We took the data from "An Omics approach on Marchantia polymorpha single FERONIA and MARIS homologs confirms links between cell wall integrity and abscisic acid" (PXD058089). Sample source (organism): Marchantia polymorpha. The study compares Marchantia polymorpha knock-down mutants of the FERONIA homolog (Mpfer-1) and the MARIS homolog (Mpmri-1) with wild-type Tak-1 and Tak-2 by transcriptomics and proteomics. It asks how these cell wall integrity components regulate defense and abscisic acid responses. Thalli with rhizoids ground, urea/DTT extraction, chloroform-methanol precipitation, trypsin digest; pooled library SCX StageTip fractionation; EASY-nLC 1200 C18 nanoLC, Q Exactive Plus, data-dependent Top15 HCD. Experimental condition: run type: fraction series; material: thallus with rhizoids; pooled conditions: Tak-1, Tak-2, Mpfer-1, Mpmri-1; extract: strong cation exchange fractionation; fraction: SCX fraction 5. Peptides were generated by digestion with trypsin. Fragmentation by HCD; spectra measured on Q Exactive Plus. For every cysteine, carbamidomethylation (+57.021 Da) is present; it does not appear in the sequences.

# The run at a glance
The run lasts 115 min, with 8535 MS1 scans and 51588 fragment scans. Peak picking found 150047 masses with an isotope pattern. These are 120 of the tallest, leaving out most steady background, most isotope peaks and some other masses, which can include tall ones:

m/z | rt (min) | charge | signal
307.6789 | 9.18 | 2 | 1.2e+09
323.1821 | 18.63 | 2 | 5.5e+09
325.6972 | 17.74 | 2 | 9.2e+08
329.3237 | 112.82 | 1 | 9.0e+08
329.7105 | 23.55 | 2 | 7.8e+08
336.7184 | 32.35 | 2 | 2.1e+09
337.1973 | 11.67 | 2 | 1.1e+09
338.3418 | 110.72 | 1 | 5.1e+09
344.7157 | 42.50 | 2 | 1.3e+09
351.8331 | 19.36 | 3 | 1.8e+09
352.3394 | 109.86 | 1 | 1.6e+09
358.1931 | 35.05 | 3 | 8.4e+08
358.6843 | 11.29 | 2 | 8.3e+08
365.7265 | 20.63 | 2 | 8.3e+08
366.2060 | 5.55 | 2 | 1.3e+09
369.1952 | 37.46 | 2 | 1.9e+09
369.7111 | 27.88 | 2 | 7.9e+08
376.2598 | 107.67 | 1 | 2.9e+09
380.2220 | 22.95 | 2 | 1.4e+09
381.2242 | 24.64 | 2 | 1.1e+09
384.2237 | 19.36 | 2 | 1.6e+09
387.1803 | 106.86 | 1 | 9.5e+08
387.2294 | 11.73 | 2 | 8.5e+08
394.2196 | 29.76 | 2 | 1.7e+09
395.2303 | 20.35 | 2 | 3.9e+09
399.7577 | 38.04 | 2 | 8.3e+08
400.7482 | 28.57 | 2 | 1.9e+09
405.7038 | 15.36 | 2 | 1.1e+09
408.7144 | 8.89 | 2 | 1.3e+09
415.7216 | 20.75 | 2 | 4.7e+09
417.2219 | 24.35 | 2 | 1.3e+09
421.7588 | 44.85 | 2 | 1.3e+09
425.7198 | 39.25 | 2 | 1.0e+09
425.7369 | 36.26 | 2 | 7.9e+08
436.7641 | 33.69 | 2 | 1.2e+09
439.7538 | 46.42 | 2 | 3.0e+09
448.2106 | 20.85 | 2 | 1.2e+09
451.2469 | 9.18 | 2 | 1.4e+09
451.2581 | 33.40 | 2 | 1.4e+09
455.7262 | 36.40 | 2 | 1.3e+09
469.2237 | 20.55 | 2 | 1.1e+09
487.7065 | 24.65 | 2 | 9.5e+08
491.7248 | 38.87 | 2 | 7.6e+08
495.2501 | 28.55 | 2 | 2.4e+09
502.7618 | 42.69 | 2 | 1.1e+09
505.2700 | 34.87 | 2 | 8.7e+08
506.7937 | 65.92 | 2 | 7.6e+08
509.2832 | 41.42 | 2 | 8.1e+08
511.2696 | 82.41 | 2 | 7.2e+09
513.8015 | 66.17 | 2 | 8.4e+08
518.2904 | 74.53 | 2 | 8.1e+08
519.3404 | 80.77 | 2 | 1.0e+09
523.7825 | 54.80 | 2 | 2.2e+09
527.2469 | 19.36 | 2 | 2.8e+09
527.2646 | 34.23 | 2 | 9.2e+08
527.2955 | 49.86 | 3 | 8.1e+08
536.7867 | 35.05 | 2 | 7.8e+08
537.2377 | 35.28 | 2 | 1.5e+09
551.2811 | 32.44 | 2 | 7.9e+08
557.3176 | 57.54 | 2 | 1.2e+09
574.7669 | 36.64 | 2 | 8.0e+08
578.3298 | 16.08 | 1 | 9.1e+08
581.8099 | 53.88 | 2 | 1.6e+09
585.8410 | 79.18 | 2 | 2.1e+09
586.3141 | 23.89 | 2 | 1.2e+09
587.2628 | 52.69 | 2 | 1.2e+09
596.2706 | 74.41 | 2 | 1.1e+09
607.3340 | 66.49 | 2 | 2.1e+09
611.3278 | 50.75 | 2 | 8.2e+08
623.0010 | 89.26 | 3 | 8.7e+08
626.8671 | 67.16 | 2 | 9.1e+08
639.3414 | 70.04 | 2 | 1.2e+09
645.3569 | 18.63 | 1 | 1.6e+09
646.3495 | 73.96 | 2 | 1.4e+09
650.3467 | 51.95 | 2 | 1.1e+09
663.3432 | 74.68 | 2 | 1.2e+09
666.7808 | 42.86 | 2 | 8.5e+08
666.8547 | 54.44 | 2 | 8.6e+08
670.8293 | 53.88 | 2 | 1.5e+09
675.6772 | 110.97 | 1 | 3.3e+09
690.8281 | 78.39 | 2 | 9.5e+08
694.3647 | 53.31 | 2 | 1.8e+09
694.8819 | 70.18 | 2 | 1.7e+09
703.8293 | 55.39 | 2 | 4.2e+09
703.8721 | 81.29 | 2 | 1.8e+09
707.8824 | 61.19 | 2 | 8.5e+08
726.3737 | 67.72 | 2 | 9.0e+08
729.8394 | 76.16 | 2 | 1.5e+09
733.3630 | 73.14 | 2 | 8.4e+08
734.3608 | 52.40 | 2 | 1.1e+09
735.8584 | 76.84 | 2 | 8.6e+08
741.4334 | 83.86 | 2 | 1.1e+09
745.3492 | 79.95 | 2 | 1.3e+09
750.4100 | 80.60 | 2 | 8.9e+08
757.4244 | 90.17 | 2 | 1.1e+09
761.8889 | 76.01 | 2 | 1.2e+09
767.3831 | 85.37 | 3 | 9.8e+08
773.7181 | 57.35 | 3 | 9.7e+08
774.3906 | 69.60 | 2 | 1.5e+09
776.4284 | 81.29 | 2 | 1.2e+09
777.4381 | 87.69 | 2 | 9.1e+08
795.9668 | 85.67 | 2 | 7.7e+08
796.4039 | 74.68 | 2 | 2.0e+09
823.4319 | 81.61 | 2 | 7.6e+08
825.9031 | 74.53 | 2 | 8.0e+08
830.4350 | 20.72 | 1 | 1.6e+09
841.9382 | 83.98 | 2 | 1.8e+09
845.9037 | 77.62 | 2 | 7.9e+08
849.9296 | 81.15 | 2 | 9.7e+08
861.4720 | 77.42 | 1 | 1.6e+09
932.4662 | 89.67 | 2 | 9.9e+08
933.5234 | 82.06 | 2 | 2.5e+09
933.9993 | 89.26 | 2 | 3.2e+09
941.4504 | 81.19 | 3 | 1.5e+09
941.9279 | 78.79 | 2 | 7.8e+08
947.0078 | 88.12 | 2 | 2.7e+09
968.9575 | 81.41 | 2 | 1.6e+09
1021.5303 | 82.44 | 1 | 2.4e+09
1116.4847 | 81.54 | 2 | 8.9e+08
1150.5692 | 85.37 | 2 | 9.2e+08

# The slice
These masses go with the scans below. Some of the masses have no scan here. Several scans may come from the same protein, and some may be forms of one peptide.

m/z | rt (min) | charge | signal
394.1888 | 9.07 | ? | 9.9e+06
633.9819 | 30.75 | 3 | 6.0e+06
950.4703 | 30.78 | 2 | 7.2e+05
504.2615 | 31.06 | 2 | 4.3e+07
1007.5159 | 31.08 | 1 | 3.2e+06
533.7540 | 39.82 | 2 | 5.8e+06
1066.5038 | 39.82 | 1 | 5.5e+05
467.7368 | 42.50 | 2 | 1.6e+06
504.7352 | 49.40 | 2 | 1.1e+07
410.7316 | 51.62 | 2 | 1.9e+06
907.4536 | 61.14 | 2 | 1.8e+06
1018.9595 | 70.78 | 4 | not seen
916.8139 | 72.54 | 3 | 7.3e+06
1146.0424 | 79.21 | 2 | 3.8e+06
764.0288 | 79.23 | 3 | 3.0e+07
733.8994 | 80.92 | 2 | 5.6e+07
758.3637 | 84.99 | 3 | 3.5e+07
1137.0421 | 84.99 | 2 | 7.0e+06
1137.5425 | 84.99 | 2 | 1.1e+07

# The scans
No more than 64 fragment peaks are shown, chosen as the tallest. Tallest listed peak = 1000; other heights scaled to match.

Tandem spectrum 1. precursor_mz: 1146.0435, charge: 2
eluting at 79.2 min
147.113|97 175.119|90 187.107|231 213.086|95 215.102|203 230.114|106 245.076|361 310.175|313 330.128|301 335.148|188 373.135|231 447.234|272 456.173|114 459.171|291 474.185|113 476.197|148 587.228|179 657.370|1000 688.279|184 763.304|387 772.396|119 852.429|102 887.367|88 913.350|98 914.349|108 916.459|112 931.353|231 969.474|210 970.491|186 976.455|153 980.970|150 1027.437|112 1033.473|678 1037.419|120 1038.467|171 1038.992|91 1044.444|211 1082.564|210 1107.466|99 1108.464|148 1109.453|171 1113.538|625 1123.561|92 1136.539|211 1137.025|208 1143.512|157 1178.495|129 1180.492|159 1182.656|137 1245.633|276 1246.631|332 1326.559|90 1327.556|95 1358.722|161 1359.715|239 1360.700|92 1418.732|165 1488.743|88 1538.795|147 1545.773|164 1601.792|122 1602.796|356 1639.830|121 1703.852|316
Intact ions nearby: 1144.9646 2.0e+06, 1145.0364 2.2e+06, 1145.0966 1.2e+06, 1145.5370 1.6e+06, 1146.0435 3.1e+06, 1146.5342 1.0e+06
Candidate: DVDEQTGGELVLGGM(ox)DPLHYK at M+2
Chance of being right: 99%
From: Peptidase A1 domain-containing protein (Mp_4g21390, A0AAF6BCA3)
Peak annotations: y1 at 147.113, a2 at 187.107, internal DP at 213.086, b2 at 215.102, internal QT at 230.114, internal DE at 245.076, y2 at 310.175, b3 at 330.128, internal DEQ at 373.135, y3 at 447.234, b4 at 459.171, internal DEQT at 474.185, b5 at 587.228, y5 at 657.370, b6 at 688.279, y6 at 772.396, b9-H2O at 913.350, b9-H2O iso1 at 914.349, b9 at 931.353, y9-CH4SO at 969.474, y8 at 976.455, y9 at 1033.473, b10 at 1044.444, y10-CH4SO at 1082.564, b11 at 1143.512, y11 at 1245.633, y11 iso1 at 1246.631, y15 at 1601.792, y15 iso1 at 1602.796

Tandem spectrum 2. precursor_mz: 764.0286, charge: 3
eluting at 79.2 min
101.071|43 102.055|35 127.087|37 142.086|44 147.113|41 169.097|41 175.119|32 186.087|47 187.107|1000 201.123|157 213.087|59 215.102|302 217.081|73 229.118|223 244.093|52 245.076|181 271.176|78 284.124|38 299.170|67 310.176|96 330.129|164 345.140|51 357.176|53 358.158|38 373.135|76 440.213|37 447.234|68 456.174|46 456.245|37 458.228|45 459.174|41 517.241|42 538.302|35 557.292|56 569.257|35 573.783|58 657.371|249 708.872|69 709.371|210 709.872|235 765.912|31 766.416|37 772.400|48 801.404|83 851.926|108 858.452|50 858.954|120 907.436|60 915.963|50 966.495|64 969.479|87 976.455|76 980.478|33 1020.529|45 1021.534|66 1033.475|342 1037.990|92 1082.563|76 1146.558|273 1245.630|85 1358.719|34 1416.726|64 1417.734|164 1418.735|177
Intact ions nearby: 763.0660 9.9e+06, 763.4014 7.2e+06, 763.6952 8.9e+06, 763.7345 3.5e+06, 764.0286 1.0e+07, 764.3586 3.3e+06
Candidate: DVDEQTGGELVLGGM(ox)DPLHYK at M+1
Chance of being right: 99%
From: Peptidase A1 domain-containing protein (Mp_4g21390, A0AAF6BCA3)
Peak annotations: imm Q at 101.071, imm E at 102.055, y1 at 147.113, a2 at 187.107, internal DP at 213.087, b2 at 215.102, internal DE-CO at 217.081, internal GGE at 244.093, internal DE at 245.076, y2 at 310.176, b3 at 330.129, internal TGGE at 345.140, internal GGEL at 357.176, internal DEQ at 373.135, y3 at 447.234, b4 at 459.174, y9 2+ at 517.241, y10 2+ at 573.783, y5 at 657.371, y6 at 772.400, y15 2+ at 801.404, y16 2+ at 851.926, y17-NH3 2+ at 907.436, y17 2+ at 915.963, y9-CH4SO at 969.479, y8 at 976.455, y18 2+ at 980.478, y9 at 1033.475, y19 2+ at 1037.990, y10-CH4SO at 1082.563, y10 at 1146.558, y11 at 1245.630, y12 at 1358.719

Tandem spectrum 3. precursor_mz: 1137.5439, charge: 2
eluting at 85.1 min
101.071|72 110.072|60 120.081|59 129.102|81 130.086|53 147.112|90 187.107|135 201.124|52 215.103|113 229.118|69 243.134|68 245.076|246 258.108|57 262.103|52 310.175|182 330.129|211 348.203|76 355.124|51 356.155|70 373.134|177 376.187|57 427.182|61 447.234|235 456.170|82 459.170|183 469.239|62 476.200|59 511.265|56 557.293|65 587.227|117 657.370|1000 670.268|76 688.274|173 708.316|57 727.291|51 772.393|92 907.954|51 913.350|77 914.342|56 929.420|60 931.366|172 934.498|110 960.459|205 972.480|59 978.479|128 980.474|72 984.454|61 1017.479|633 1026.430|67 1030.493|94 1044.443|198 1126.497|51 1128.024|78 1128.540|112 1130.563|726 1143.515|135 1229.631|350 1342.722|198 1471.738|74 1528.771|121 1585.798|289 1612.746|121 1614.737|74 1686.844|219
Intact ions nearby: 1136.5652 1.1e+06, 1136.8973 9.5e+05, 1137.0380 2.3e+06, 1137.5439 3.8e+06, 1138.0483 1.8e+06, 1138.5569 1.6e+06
Candidate: DVDEQTGGELVLGGMDPLHYK at M+1
Chance of being right: 99%
From: Peptidase A1 domain-containing protein (Mp_4g21390, A0AAF6BCA3)
Peak annotations: imm Q at 101.071, imm H at 110.072, y1-H2O at 129.102, y1-NH3 at 130.086, y1 at 147.112, a2 at 187.107, b2 at 215.103, internal EL at 243.134, internal DE at 245.076, internal EQ at 258.108, y2 at 310.175, b3 at 330.129, internal PLH at 348.203, internal DEQ-H2O at 355.124, internal DEQ at 373.134, y3 at 447.234, b4 at 459.170, internal PLHY at 511.265, b5 at 587.227, y5 at 657.370, b6-H2O at 670.268, b6 at 688.274, b7-H2O at 727.291, y6 at 772.393, y17 2+ at 907.954, b9-H2O at 913.350, b9-NH3 at 914.342, b9 at 931.366, y8 at 960.459, y18 2+ at 972.480, y9 at 1017.479, b10-H2O at 1026.430, b10 at 1044.443, b11-NH3 at 1126.497, precursor-H2O 2+ at 1128.024, y10 at 1130.563, b11 at 1143.515, y11 at 1229.631, y12 at 1342.722, y14 at 1528.771, y15 at 1585.798, y16 at 1686.844

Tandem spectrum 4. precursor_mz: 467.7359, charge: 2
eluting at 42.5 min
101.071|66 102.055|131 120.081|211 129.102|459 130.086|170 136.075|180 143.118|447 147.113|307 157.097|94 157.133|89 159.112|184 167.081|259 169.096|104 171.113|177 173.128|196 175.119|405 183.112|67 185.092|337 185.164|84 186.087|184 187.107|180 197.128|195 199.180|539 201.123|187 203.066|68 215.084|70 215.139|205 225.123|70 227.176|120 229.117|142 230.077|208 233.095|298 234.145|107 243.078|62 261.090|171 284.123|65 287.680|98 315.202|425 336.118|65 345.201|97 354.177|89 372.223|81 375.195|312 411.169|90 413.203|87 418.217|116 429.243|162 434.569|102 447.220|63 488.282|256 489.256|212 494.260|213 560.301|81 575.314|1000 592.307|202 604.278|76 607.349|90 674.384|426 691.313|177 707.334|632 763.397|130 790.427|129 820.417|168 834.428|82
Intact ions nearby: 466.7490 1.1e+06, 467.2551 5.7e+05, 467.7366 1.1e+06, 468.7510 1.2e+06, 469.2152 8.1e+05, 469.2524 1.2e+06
Candidate: EMVSLAER
Chance of being right: 90%
From: Vacuolar protein-sorting-associated protein 36 (AXG93_1860s1380, A0A176VEF5)
Peak annotations: a1 at 102.055, y1 at 175.119, a2 at 233.095, b2-H2O at 243.078, b2 at 261.090, y3 at 375.195, y4 at 488.282, y5 at 575.314, y6 at 674.384

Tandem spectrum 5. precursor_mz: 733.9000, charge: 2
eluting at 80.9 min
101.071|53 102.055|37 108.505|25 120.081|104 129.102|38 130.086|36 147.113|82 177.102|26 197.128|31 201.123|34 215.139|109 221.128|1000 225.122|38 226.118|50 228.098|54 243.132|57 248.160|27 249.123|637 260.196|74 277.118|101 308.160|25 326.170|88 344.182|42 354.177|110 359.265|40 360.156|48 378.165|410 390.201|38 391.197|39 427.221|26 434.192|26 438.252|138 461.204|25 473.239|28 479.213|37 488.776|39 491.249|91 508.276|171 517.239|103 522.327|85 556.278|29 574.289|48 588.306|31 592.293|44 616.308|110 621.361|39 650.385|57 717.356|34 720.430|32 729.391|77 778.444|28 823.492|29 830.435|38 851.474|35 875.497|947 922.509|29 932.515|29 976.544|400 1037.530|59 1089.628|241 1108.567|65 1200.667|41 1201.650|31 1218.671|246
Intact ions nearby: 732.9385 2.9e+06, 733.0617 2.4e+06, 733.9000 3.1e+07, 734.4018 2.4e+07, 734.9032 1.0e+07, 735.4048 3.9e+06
Candidate: TFELTPQQYVLK
Chance of being right: 99%
From: Peptidase A1 domain-containing protein (Mp_4g21390, A0AAF6BCA3)
Peak annotations: imm Q at 101.071, imm E at 102.055, imm F at 120.081, y1-H2O at 129.102, y1-NH3 at 130.086, y1 at 147.113, internal LT-H2O at 197.128, internal LT at 215.139, a2 at 221.128, internal EL-H2O at 225.122, internal PQ at 226.118, internal EL at 243.132, b2 at 249.123, y2 at 260.196, internal FE at 277.118, internal ELT-H2O at 326.170, internal ELT at 344.182, internal PQQ at 354.177, y3 at 359.265, b3-H2O at 360.156, b3 at 378.165, internal FEL at 390.201, internal QYV at 391.197, y7 2+ at 438.252, b4-H2O at 473.239, y8 2+ at 488.776, b4 at 491.249, internal PQQY at 517.239, y4 at 522.327, b5-H2O at 574.289, b5 at 592.293, internal PQQYV at 616.308, y5 at 650.385, internal PQQYVL at 729.391, y6 at 778.444, y7 at 875.497, y8 at 976.544, y9 at 1089.628, y10-H2O at 1200.667, y10-NH3 at 1201.650, y10 at 1218.671

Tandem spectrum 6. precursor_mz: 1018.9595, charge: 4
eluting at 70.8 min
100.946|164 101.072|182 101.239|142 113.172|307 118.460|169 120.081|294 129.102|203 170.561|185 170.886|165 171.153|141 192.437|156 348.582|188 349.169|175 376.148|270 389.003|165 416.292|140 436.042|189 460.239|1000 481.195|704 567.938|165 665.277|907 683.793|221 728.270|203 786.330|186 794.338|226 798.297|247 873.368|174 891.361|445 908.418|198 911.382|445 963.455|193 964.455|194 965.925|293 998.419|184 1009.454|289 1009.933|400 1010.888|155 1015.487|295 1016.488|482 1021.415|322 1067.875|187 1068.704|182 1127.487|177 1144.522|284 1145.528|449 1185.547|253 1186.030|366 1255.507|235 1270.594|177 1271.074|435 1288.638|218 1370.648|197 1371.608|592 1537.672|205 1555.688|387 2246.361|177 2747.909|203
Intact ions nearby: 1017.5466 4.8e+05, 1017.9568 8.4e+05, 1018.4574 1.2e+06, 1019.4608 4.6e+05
Candidate: no confident match

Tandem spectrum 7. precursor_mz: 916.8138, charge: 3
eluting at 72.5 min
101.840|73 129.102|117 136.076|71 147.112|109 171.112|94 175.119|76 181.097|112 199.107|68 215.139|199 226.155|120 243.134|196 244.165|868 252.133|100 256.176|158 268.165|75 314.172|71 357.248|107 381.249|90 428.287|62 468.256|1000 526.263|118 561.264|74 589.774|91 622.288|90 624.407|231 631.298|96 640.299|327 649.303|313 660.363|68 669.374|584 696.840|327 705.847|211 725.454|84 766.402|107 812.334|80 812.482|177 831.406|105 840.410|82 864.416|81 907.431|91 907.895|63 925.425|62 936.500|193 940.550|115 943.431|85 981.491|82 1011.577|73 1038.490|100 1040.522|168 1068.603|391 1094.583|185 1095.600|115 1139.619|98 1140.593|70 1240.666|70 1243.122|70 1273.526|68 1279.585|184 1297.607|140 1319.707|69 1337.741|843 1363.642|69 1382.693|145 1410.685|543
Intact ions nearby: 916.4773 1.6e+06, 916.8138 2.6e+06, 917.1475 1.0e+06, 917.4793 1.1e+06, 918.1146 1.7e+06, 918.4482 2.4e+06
Candidate: RVPDPPSDSSTGTLPTAGAQSTPVAIPK at M+1
Chance of being right: 99%
From: Peroxisomal membrane protein PEX14 (Mp_7g18230, A0AAF6C111)
Peak annotations: y1-H2O at 129.102, y1 at 147.112, internal VA at 171.112, internal PT-H2O at 181.097, internal PT at 199.107, internal TL at 215.139, y2-H2O at 226.155, y2 at 244.165, b2 at 256.176, internal PVA at 268.165, y3 at 357.248, internal PVAI at 381.249, y4 at 428.287, b4 at 468.256, internal PTAGAQ at 526.263, b11-H2O 2+ at 561.264, b12-H2O 2+ at 589.774, y6 at 624.407, b13-H2O 2+ at 640.299, b13 2+ at 649.303, y14-H2O 2+ at 660.363, y14 2+ at 669.374, b14-H2O 2+ at 696.840, b14 2+ at 705.847, y7 at 725.454, y8 at 812.482, b17-H2O 2+ at 831.406, b17 2+ at 840.410, b8 at 864.416, y9 at 940.550, y10 at 1011.577, b10 at 1038.490, y11 at 1068.603, y24 2+ at 1140.593, b13-H2O at 1279.585, b13 at 1297.607, y14 at 1337.741, a14 at 1382.693, b14 at 1410.685

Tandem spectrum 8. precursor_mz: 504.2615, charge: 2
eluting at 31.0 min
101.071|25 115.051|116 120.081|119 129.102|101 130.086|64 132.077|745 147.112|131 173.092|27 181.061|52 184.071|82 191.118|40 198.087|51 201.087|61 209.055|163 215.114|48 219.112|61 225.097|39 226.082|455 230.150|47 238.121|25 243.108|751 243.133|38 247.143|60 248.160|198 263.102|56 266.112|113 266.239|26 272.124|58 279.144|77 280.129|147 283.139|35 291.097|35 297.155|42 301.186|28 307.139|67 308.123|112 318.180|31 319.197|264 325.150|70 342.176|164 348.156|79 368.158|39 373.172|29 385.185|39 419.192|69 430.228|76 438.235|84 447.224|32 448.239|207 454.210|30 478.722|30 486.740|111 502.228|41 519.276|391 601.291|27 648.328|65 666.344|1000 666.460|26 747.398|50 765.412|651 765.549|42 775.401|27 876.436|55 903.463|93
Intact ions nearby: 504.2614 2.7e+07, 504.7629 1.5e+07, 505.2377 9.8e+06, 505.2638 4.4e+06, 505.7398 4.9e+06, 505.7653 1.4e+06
Candidate: NQVFAEATK
Chance of being right: 99%
From: Peptidase A1 domain-containing protein (Mp_4g21390, A0AAF6BCA3)
Peak annotations: imm Q at 101.071, imm F at 120.081, y1-H2O at 129.102, y1-NH3 at 130.086, y1 at 147.112, internal AT at 173.092, internal FA-CO at 191.118, internal AE at 201.087, a2 at 215.114, internal FA at 219.112, b2-H2O at 225.097, b2-NH3 at 226.082, y2-H2O at 230.150, b2 at 243.108, internal VF at 247.143, y2 at 248.160, internal AEA at 272.124, y3-H2O at 301.186, internal VFA at 318.180, y3 at 319.197, b3-NH3 at 325.150, b3 at 342.176, internal FAE at 348.156, internal AEAT at 373.172, internal FAEA at 419.192, y4-H2O at 430.228, y8-H2O 2+ at 438.235, internal VFAE at 447.224, y4 at 448.239, y5 at 519.276, y6-H2O at 648.328, y6 at 666.344, y7-H2O at 747.398, y7 at 765.412, y8-NH3 at 876.436

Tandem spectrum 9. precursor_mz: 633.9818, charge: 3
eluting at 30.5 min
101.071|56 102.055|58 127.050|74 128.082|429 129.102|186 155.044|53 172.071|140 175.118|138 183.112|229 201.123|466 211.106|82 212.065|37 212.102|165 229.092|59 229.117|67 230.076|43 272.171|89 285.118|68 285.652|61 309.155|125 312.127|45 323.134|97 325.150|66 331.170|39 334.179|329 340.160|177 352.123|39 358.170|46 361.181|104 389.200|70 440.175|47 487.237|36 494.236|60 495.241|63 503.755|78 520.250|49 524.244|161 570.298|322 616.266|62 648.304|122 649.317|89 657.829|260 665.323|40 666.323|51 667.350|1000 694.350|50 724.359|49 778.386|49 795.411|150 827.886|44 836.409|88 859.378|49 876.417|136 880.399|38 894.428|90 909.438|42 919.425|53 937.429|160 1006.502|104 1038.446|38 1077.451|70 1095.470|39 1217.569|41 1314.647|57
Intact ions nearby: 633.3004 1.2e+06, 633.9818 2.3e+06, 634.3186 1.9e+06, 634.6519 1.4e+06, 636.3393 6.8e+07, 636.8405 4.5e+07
Candidate: EVNDKPPNPNQPPSNPR
Chance of being right: 99%
From: Peroxisomal membrane protein PEX14 (Mp_7g18230, A0AAF6C111)
Peak annotations: imm Q at 101.071, a1 at 102.055, y1 at 175.118, a2 at 201.123, b2-H2O at 211.106, internal PN at 212.102, b2 at 229.117, internal ND at 230.076, y2 at 272.171, y5 2+ at 285.652, internal PPN at 309.155, b3-H2O at 325.150, y6 2+ at 334.179, internal PNQ at 340.160, internal NDK at 358.170, y7-H2O 2+ at 389.200, b4-H2O at 440.175, b9-H2O 2+ at 487.237, y9-NH3 2+ at 495.241, y9 2+ at 503.755, internal PPNPN at 520.250, y5 at 570.298, internal PPNPNQ at 648.304, y12-NH3 2+ at 649.317, y12 2+ at 657.829, b6-H2O at 665.323, y6 at 667.350, y7-NH3 at 778.386, y7 at 795.411, y15 2+ at 836.409, b8-H2O at 876.417, b8 at 894.428, y9 at 1006.502, y12 at 1314.647

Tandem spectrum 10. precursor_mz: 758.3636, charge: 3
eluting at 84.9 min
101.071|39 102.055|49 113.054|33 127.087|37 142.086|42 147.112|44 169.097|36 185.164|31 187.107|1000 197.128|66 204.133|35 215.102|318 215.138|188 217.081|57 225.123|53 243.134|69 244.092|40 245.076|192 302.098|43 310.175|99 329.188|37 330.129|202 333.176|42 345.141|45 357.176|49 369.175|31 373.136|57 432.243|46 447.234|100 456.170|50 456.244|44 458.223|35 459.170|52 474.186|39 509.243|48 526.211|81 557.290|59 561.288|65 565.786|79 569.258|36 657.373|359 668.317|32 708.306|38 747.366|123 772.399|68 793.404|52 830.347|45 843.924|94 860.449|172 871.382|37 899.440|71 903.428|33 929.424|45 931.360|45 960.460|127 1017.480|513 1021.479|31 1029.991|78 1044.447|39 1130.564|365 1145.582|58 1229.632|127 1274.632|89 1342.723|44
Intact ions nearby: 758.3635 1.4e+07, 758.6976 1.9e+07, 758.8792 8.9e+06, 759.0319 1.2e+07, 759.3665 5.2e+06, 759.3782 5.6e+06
Candidate: DVDEQTGGELVLGGMDPLHYK
Chance of being right: 99%
From: Peptidase A1 domain-containing protein (Mp_4g21390, A0AAF6BCA3)
Peak annotations: imm Q at 101.071, imm E at 102.055, y1 at 147.112, a2 at 187.107, b2 at 215.102, internal EL-CO at 215.138, internal DE-CO at 217.081, internal EL-H2O at 225.123, internal EL at 243.134, internal GGE at 244.092, internal DE at 245.076, y2 at 310.175, y5 2+ at 329.188, b3 at 330.129, internal TGGE at 345.141, internal GGEL at 357.176, internal DEQ at 373.136, y3 at 447.234, b4 at 459.170, internal DEQT at 474.186, y9 2+ at 509.243, y10 2+ at 565.786, y5 at 657.373, y6 at 772.399, y15 2+ at 793.404, y16 2+ at 843.924, y17-NH3 2+ at 899.440, b9 at 931.360, y8 at 960.460, y9 at 1017.480, y19-NH3 2+ at 1021.479, y19 2+ at 1029.991, b10 at 1044.447, y10 at 1130.564, y11 at 1229.632, y12 at 1342.723

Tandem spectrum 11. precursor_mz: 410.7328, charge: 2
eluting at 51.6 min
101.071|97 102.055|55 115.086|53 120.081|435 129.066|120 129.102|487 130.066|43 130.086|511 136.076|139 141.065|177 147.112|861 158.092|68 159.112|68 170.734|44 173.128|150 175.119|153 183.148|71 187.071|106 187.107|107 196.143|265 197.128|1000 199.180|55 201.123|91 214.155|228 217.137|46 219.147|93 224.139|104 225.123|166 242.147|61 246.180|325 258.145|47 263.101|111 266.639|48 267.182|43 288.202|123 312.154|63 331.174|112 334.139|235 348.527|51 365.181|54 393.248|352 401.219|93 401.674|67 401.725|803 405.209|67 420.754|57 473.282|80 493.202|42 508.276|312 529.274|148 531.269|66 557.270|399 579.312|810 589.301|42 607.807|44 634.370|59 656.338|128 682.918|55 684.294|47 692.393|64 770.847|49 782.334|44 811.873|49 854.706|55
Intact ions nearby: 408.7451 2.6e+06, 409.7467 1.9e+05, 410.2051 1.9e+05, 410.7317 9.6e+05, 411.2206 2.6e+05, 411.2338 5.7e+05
Candidate: QLADFVK
Chance of being right: 99%
From: Vacuolar protein-sorting-associated protein 36 (AXG93_1860s1380, A0A176VEF5)
Peak annotations: a1 at 101.071, imm F at 120.081, y1-H2O at 129.102, y1-NH3 at 130.086, y1 at 147.112, internal AD at 187.071, a2 at 214.155, b2-H2O at 224.139, b2-NH3 at 225.123, b2 at 242.147, y2 at 246.180, internal DF at 263.101, internal ADF at 334.139, y3 at 393.248, precursor-H2O 2+ at 401.725, y4 at 508.276, b5-H2O at 557.270, y5 at 579.312, b6-H2O at 656.338, y6 at 692.393

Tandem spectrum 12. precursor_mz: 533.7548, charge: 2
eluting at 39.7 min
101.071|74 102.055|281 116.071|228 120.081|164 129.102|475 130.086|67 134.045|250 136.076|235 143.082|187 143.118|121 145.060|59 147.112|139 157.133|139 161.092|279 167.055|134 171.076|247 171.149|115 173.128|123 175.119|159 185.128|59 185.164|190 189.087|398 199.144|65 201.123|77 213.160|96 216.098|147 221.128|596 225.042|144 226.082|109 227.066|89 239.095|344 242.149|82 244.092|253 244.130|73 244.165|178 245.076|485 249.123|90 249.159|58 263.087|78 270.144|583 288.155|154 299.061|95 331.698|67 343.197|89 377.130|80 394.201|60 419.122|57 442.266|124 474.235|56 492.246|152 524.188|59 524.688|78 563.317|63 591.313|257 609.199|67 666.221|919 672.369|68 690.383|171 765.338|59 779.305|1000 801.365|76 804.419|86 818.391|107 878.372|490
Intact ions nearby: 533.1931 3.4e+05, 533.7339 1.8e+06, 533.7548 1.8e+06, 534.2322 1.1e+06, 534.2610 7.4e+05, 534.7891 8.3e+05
Candidate: TFKDVVNED
Chance of being right: 99%
From: Peroxisomal membrane protein PEX14 (Mp_7g18230, A0AAF6C111)
Peak annotations: imm E at 102.055, imm F at 120.081, y1 at 134.045, a2 at 221.128, y2-H2O at 245.076, b2 at 249.123, y2 at 263.087, internal KDV at 343.197, y3 at 377.130, b7-NH3 2+ at 394.201, internal KDVV at 442.266, b4-H2O at 474.235, b4 at 492.246, a5 at 563.317, b5 at 591.313, b6-H2O at 672.369, b6 at 690.383, y7-NH3 at 801.365, b7 at 804.419, y7 at 818.391

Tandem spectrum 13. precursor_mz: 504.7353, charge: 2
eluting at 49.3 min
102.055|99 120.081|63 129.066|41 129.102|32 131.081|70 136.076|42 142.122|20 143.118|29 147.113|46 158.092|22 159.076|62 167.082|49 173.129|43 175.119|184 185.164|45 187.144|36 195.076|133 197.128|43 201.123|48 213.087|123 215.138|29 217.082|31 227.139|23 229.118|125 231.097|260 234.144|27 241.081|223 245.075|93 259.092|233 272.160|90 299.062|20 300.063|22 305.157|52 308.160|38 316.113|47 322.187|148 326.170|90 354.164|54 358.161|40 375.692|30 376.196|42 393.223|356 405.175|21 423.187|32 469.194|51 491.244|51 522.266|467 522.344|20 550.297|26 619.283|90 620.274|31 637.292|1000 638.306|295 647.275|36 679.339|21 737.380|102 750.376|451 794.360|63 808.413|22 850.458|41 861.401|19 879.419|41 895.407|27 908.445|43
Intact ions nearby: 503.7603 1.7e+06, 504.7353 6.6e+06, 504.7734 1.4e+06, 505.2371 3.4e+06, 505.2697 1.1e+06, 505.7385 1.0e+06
Candidate: EEIDEAFR
Chance of being right: 99%
From: Peroxisomal membrane protein PEX14 (Mp_7g18230, A0AAF6C111)
Peak annotations: a1 at 102.055, imm F at 120.081, y1-NH3 at 158.092, y1 at 175.119, internal ID-CO at 201.123, internal DE-CO at 217.082, internal ID at 229.118, a2 at 231.097, b2-H2O at 241.081, internal DE at 245.075, b2 at 259.092, y2-NH3 at 305.157, internal DEA at 316.113, y2 at 322.187, b3-H2O at 354.164, internal EID at 358.161, y6 2+ at 375.692, y3-NH3 at 376.196, y3 at 393.223, b4-H2O at 469.194, y4 at 522.266, y5-H2O at 619.283, y5 at 637.292, y6 at 750.376, y7-H2O at 861.401, y7 at 879.419

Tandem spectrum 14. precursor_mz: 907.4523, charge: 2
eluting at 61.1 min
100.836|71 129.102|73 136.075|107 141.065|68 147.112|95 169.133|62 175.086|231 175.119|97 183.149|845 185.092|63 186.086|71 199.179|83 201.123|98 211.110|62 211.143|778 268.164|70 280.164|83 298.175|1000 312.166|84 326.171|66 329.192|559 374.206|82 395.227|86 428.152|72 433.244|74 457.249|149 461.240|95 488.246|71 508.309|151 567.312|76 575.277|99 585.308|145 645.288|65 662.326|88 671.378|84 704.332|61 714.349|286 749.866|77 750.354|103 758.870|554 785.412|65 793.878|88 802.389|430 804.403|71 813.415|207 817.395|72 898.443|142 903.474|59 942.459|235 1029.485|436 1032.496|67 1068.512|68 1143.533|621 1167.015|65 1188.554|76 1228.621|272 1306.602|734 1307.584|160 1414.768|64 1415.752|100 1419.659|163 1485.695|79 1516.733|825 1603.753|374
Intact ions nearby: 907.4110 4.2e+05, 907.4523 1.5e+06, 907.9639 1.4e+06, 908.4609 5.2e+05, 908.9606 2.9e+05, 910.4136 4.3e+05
Candidate: PISPIYNSEVEQQPGR
Chance of being right: 90%
From: Peroxisomal membrane protein PEX14 (Mp_7g18230, A0AAF6C111)
Peak annotations: imm Y at 136.075, y1 at 175.119, a2 at 183.149, internal SP at 185.092, internal IS at 201.123, b2 at 211.143, b3-H2O at 280.164, b3 at 298.175, y3-NH3 at 312.166, y3 at 329.192, internal PIY at 374.206, b4 at 395.227, y4 at 457.249, internal SPIY at 461.240, internal PIYN at 488.246, b5 at 508.309, internal PIYNS at 575.277, y5 at 585.308, y11-NH3 2+ at 645.288, b6 at 671.378, y6 at 714.349, y13-H2O 2+ at 749.866, y13-NH3 2+ at 750.354, y13 2+ at 758.870, b7 at 785.412, y14-NH3 2+ at 793.878, y14 2+ at 802.389, y7 at 813.415, precursor-H2O 2+ at 898.443, y8 at 942.459, y9 at 1029.485, y10 at 1143.533, y11 at 1306.602, y13 at 1516.733, y14 at 1603.753

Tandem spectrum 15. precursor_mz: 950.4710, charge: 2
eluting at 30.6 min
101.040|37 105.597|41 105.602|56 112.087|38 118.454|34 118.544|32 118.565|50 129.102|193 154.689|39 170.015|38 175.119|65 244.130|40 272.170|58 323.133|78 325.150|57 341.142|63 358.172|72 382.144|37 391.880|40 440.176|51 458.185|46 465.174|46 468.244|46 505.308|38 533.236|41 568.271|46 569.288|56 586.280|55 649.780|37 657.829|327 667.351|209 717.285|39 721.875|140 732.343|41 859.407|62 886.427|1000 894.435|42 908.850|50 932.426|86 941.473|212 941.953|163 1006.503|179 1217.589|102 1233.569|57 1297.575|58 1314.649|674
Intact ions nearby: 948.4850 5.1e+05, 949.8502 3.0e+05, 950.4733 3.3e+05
Same neutral mass as scan 9, in a different charge state and at about the same time. The peaks in common include scan 9's b8, y1, y2, y6, y9, y12 and y12 2+.
Candidate: EVNDKPPNPNQPPSNPR
Chance of being right: 90%
From: Peroxisomal membrane protein PEX14 (Mp_7g18230, A0AAF6C111)
Peak annotations: imm R-NH3 at 112.087, y1 at 175.119, internal DK at 244.130, y2 at 272.170, b3-H2O at 325.150, internal NDK at 358.172, b4-H2O at 440.176, b4 at 458.185, b5-H2O at 568.271, b5 at 586.280, y12 2+ at 657.829, y6 at 667.351, y13 2+ at 721.875, b8 at 894.435, precursor-NH3 2+ at 941.953, y9 at 1006.503, y11 at 1217.589, b11 at 1233.569, y12 at 1314.649

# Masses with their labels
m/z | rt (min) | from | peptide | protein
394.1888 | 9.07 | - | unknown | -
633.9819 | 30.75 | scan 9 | EVNDKPPNPNQPPSNPR | Peroxisomal membrane protein PEX14 (A0AAF6C111)
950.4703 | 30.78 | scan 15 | EVNDKPPNPNQPPSNPR | Peroxisomal membrane protein PEX14 (A0AAF6C111)
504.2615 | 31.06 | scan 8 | NQVFAEATK | Peptidase A1 domain-containing protein (A0AAF6BCA3)
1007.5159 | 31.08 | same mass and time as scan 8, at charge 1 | NQVFAEATK | Peptidase A1 domain-containing protein (A0AAF6BCA3)
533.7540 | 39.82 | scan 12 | TFKDVVNED | Peroxisomal membrane protein PEX14 (A0AAF6C111)
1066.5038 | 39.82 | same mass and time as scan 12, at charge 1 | TFKDVVNED | Peroxisomal membrane protein PEX14 (A0AAF6C111)
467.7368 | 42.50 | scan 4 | EMVSLAER | Vacuolar protein-sorting-associated protein 36 (A0A176VEF5)
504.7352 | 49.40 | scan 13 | EEIDEAFR | Peroxisomal membrane protein PEX14 (A0AAF6C111)
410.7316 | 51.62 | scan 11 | QLADFVK | Vacuolar protein-sorting-associated protein 36 (A0A176VEF5)
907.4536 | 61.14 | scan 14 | PISPIYNSEVEQQPGR | Peroxisomal membrane protein PEX14 (A0AAF6C111)
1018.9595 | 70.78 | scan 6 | unknown | -
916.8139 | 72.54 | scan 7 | RVPDPPSDSSTGTLPTAGAQSTPVAIPK at M+1 | Peroxisomal membrane protein PEX14 (A0AAF6C111)
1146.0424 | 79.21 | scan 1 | DVDEQTGGELVLGGM(ox)DPLHYK at M+2 | Peptidase A1 domain-containing protein (A0AAF6BCA3)
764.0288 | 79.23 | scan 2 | DVDEQTGGELVLGGM(ox)DPLHYK at M+1 | Peptidase A1 domain-containing protein (A0AAF6BCA3)
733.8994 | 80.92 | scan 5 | TFELTPQQYVLK | Peptidase A1 domain-containing protein (A0AAF6BCA3)
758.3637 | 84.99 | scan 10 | DVDEQTGGELVLGGMDPLHYK | Peptidase A1 domain-containing protein (A0AAF6BCA3)
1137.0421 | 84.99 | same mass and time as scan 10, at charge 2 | DVDEQTGGELVLGGMDPLHYK | Peptidase A1 domain-containing protein (A0AAF6BCA3)
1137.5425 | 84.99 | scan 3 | DVDEQTGGELVLGGMDPLHYK at M+1 | Peptidase A1 domain-containing protein (A0AAF6BCA3)

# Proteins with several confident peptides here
- Scans 1, 2, 3, 5, 8 and 10: 3 peptides of Peptidase A1 domain-containing protein (Mp_4g21390, A0AAF6BCA3). These scans cover residues 167-175, 227-247 and 442-453 of its 506 residues.
- Scans 4 and 11: 2 peptides of Vacuolar protein-sorting-associated protein 36 (AXG93_1860s1380, A0A176VEF5). These scans cover residues 231-238 and 293-299 of its 441 residues.
- Scans 7, 9, 12, 13, 14 and 15: 5 peptides of Peroxisomal membrane protein PEX14 (Mp_7g18230, A0AAF6C111). These scans cover residues 86-121, 370-386, 403-418 and 602-610 of its 610 residues.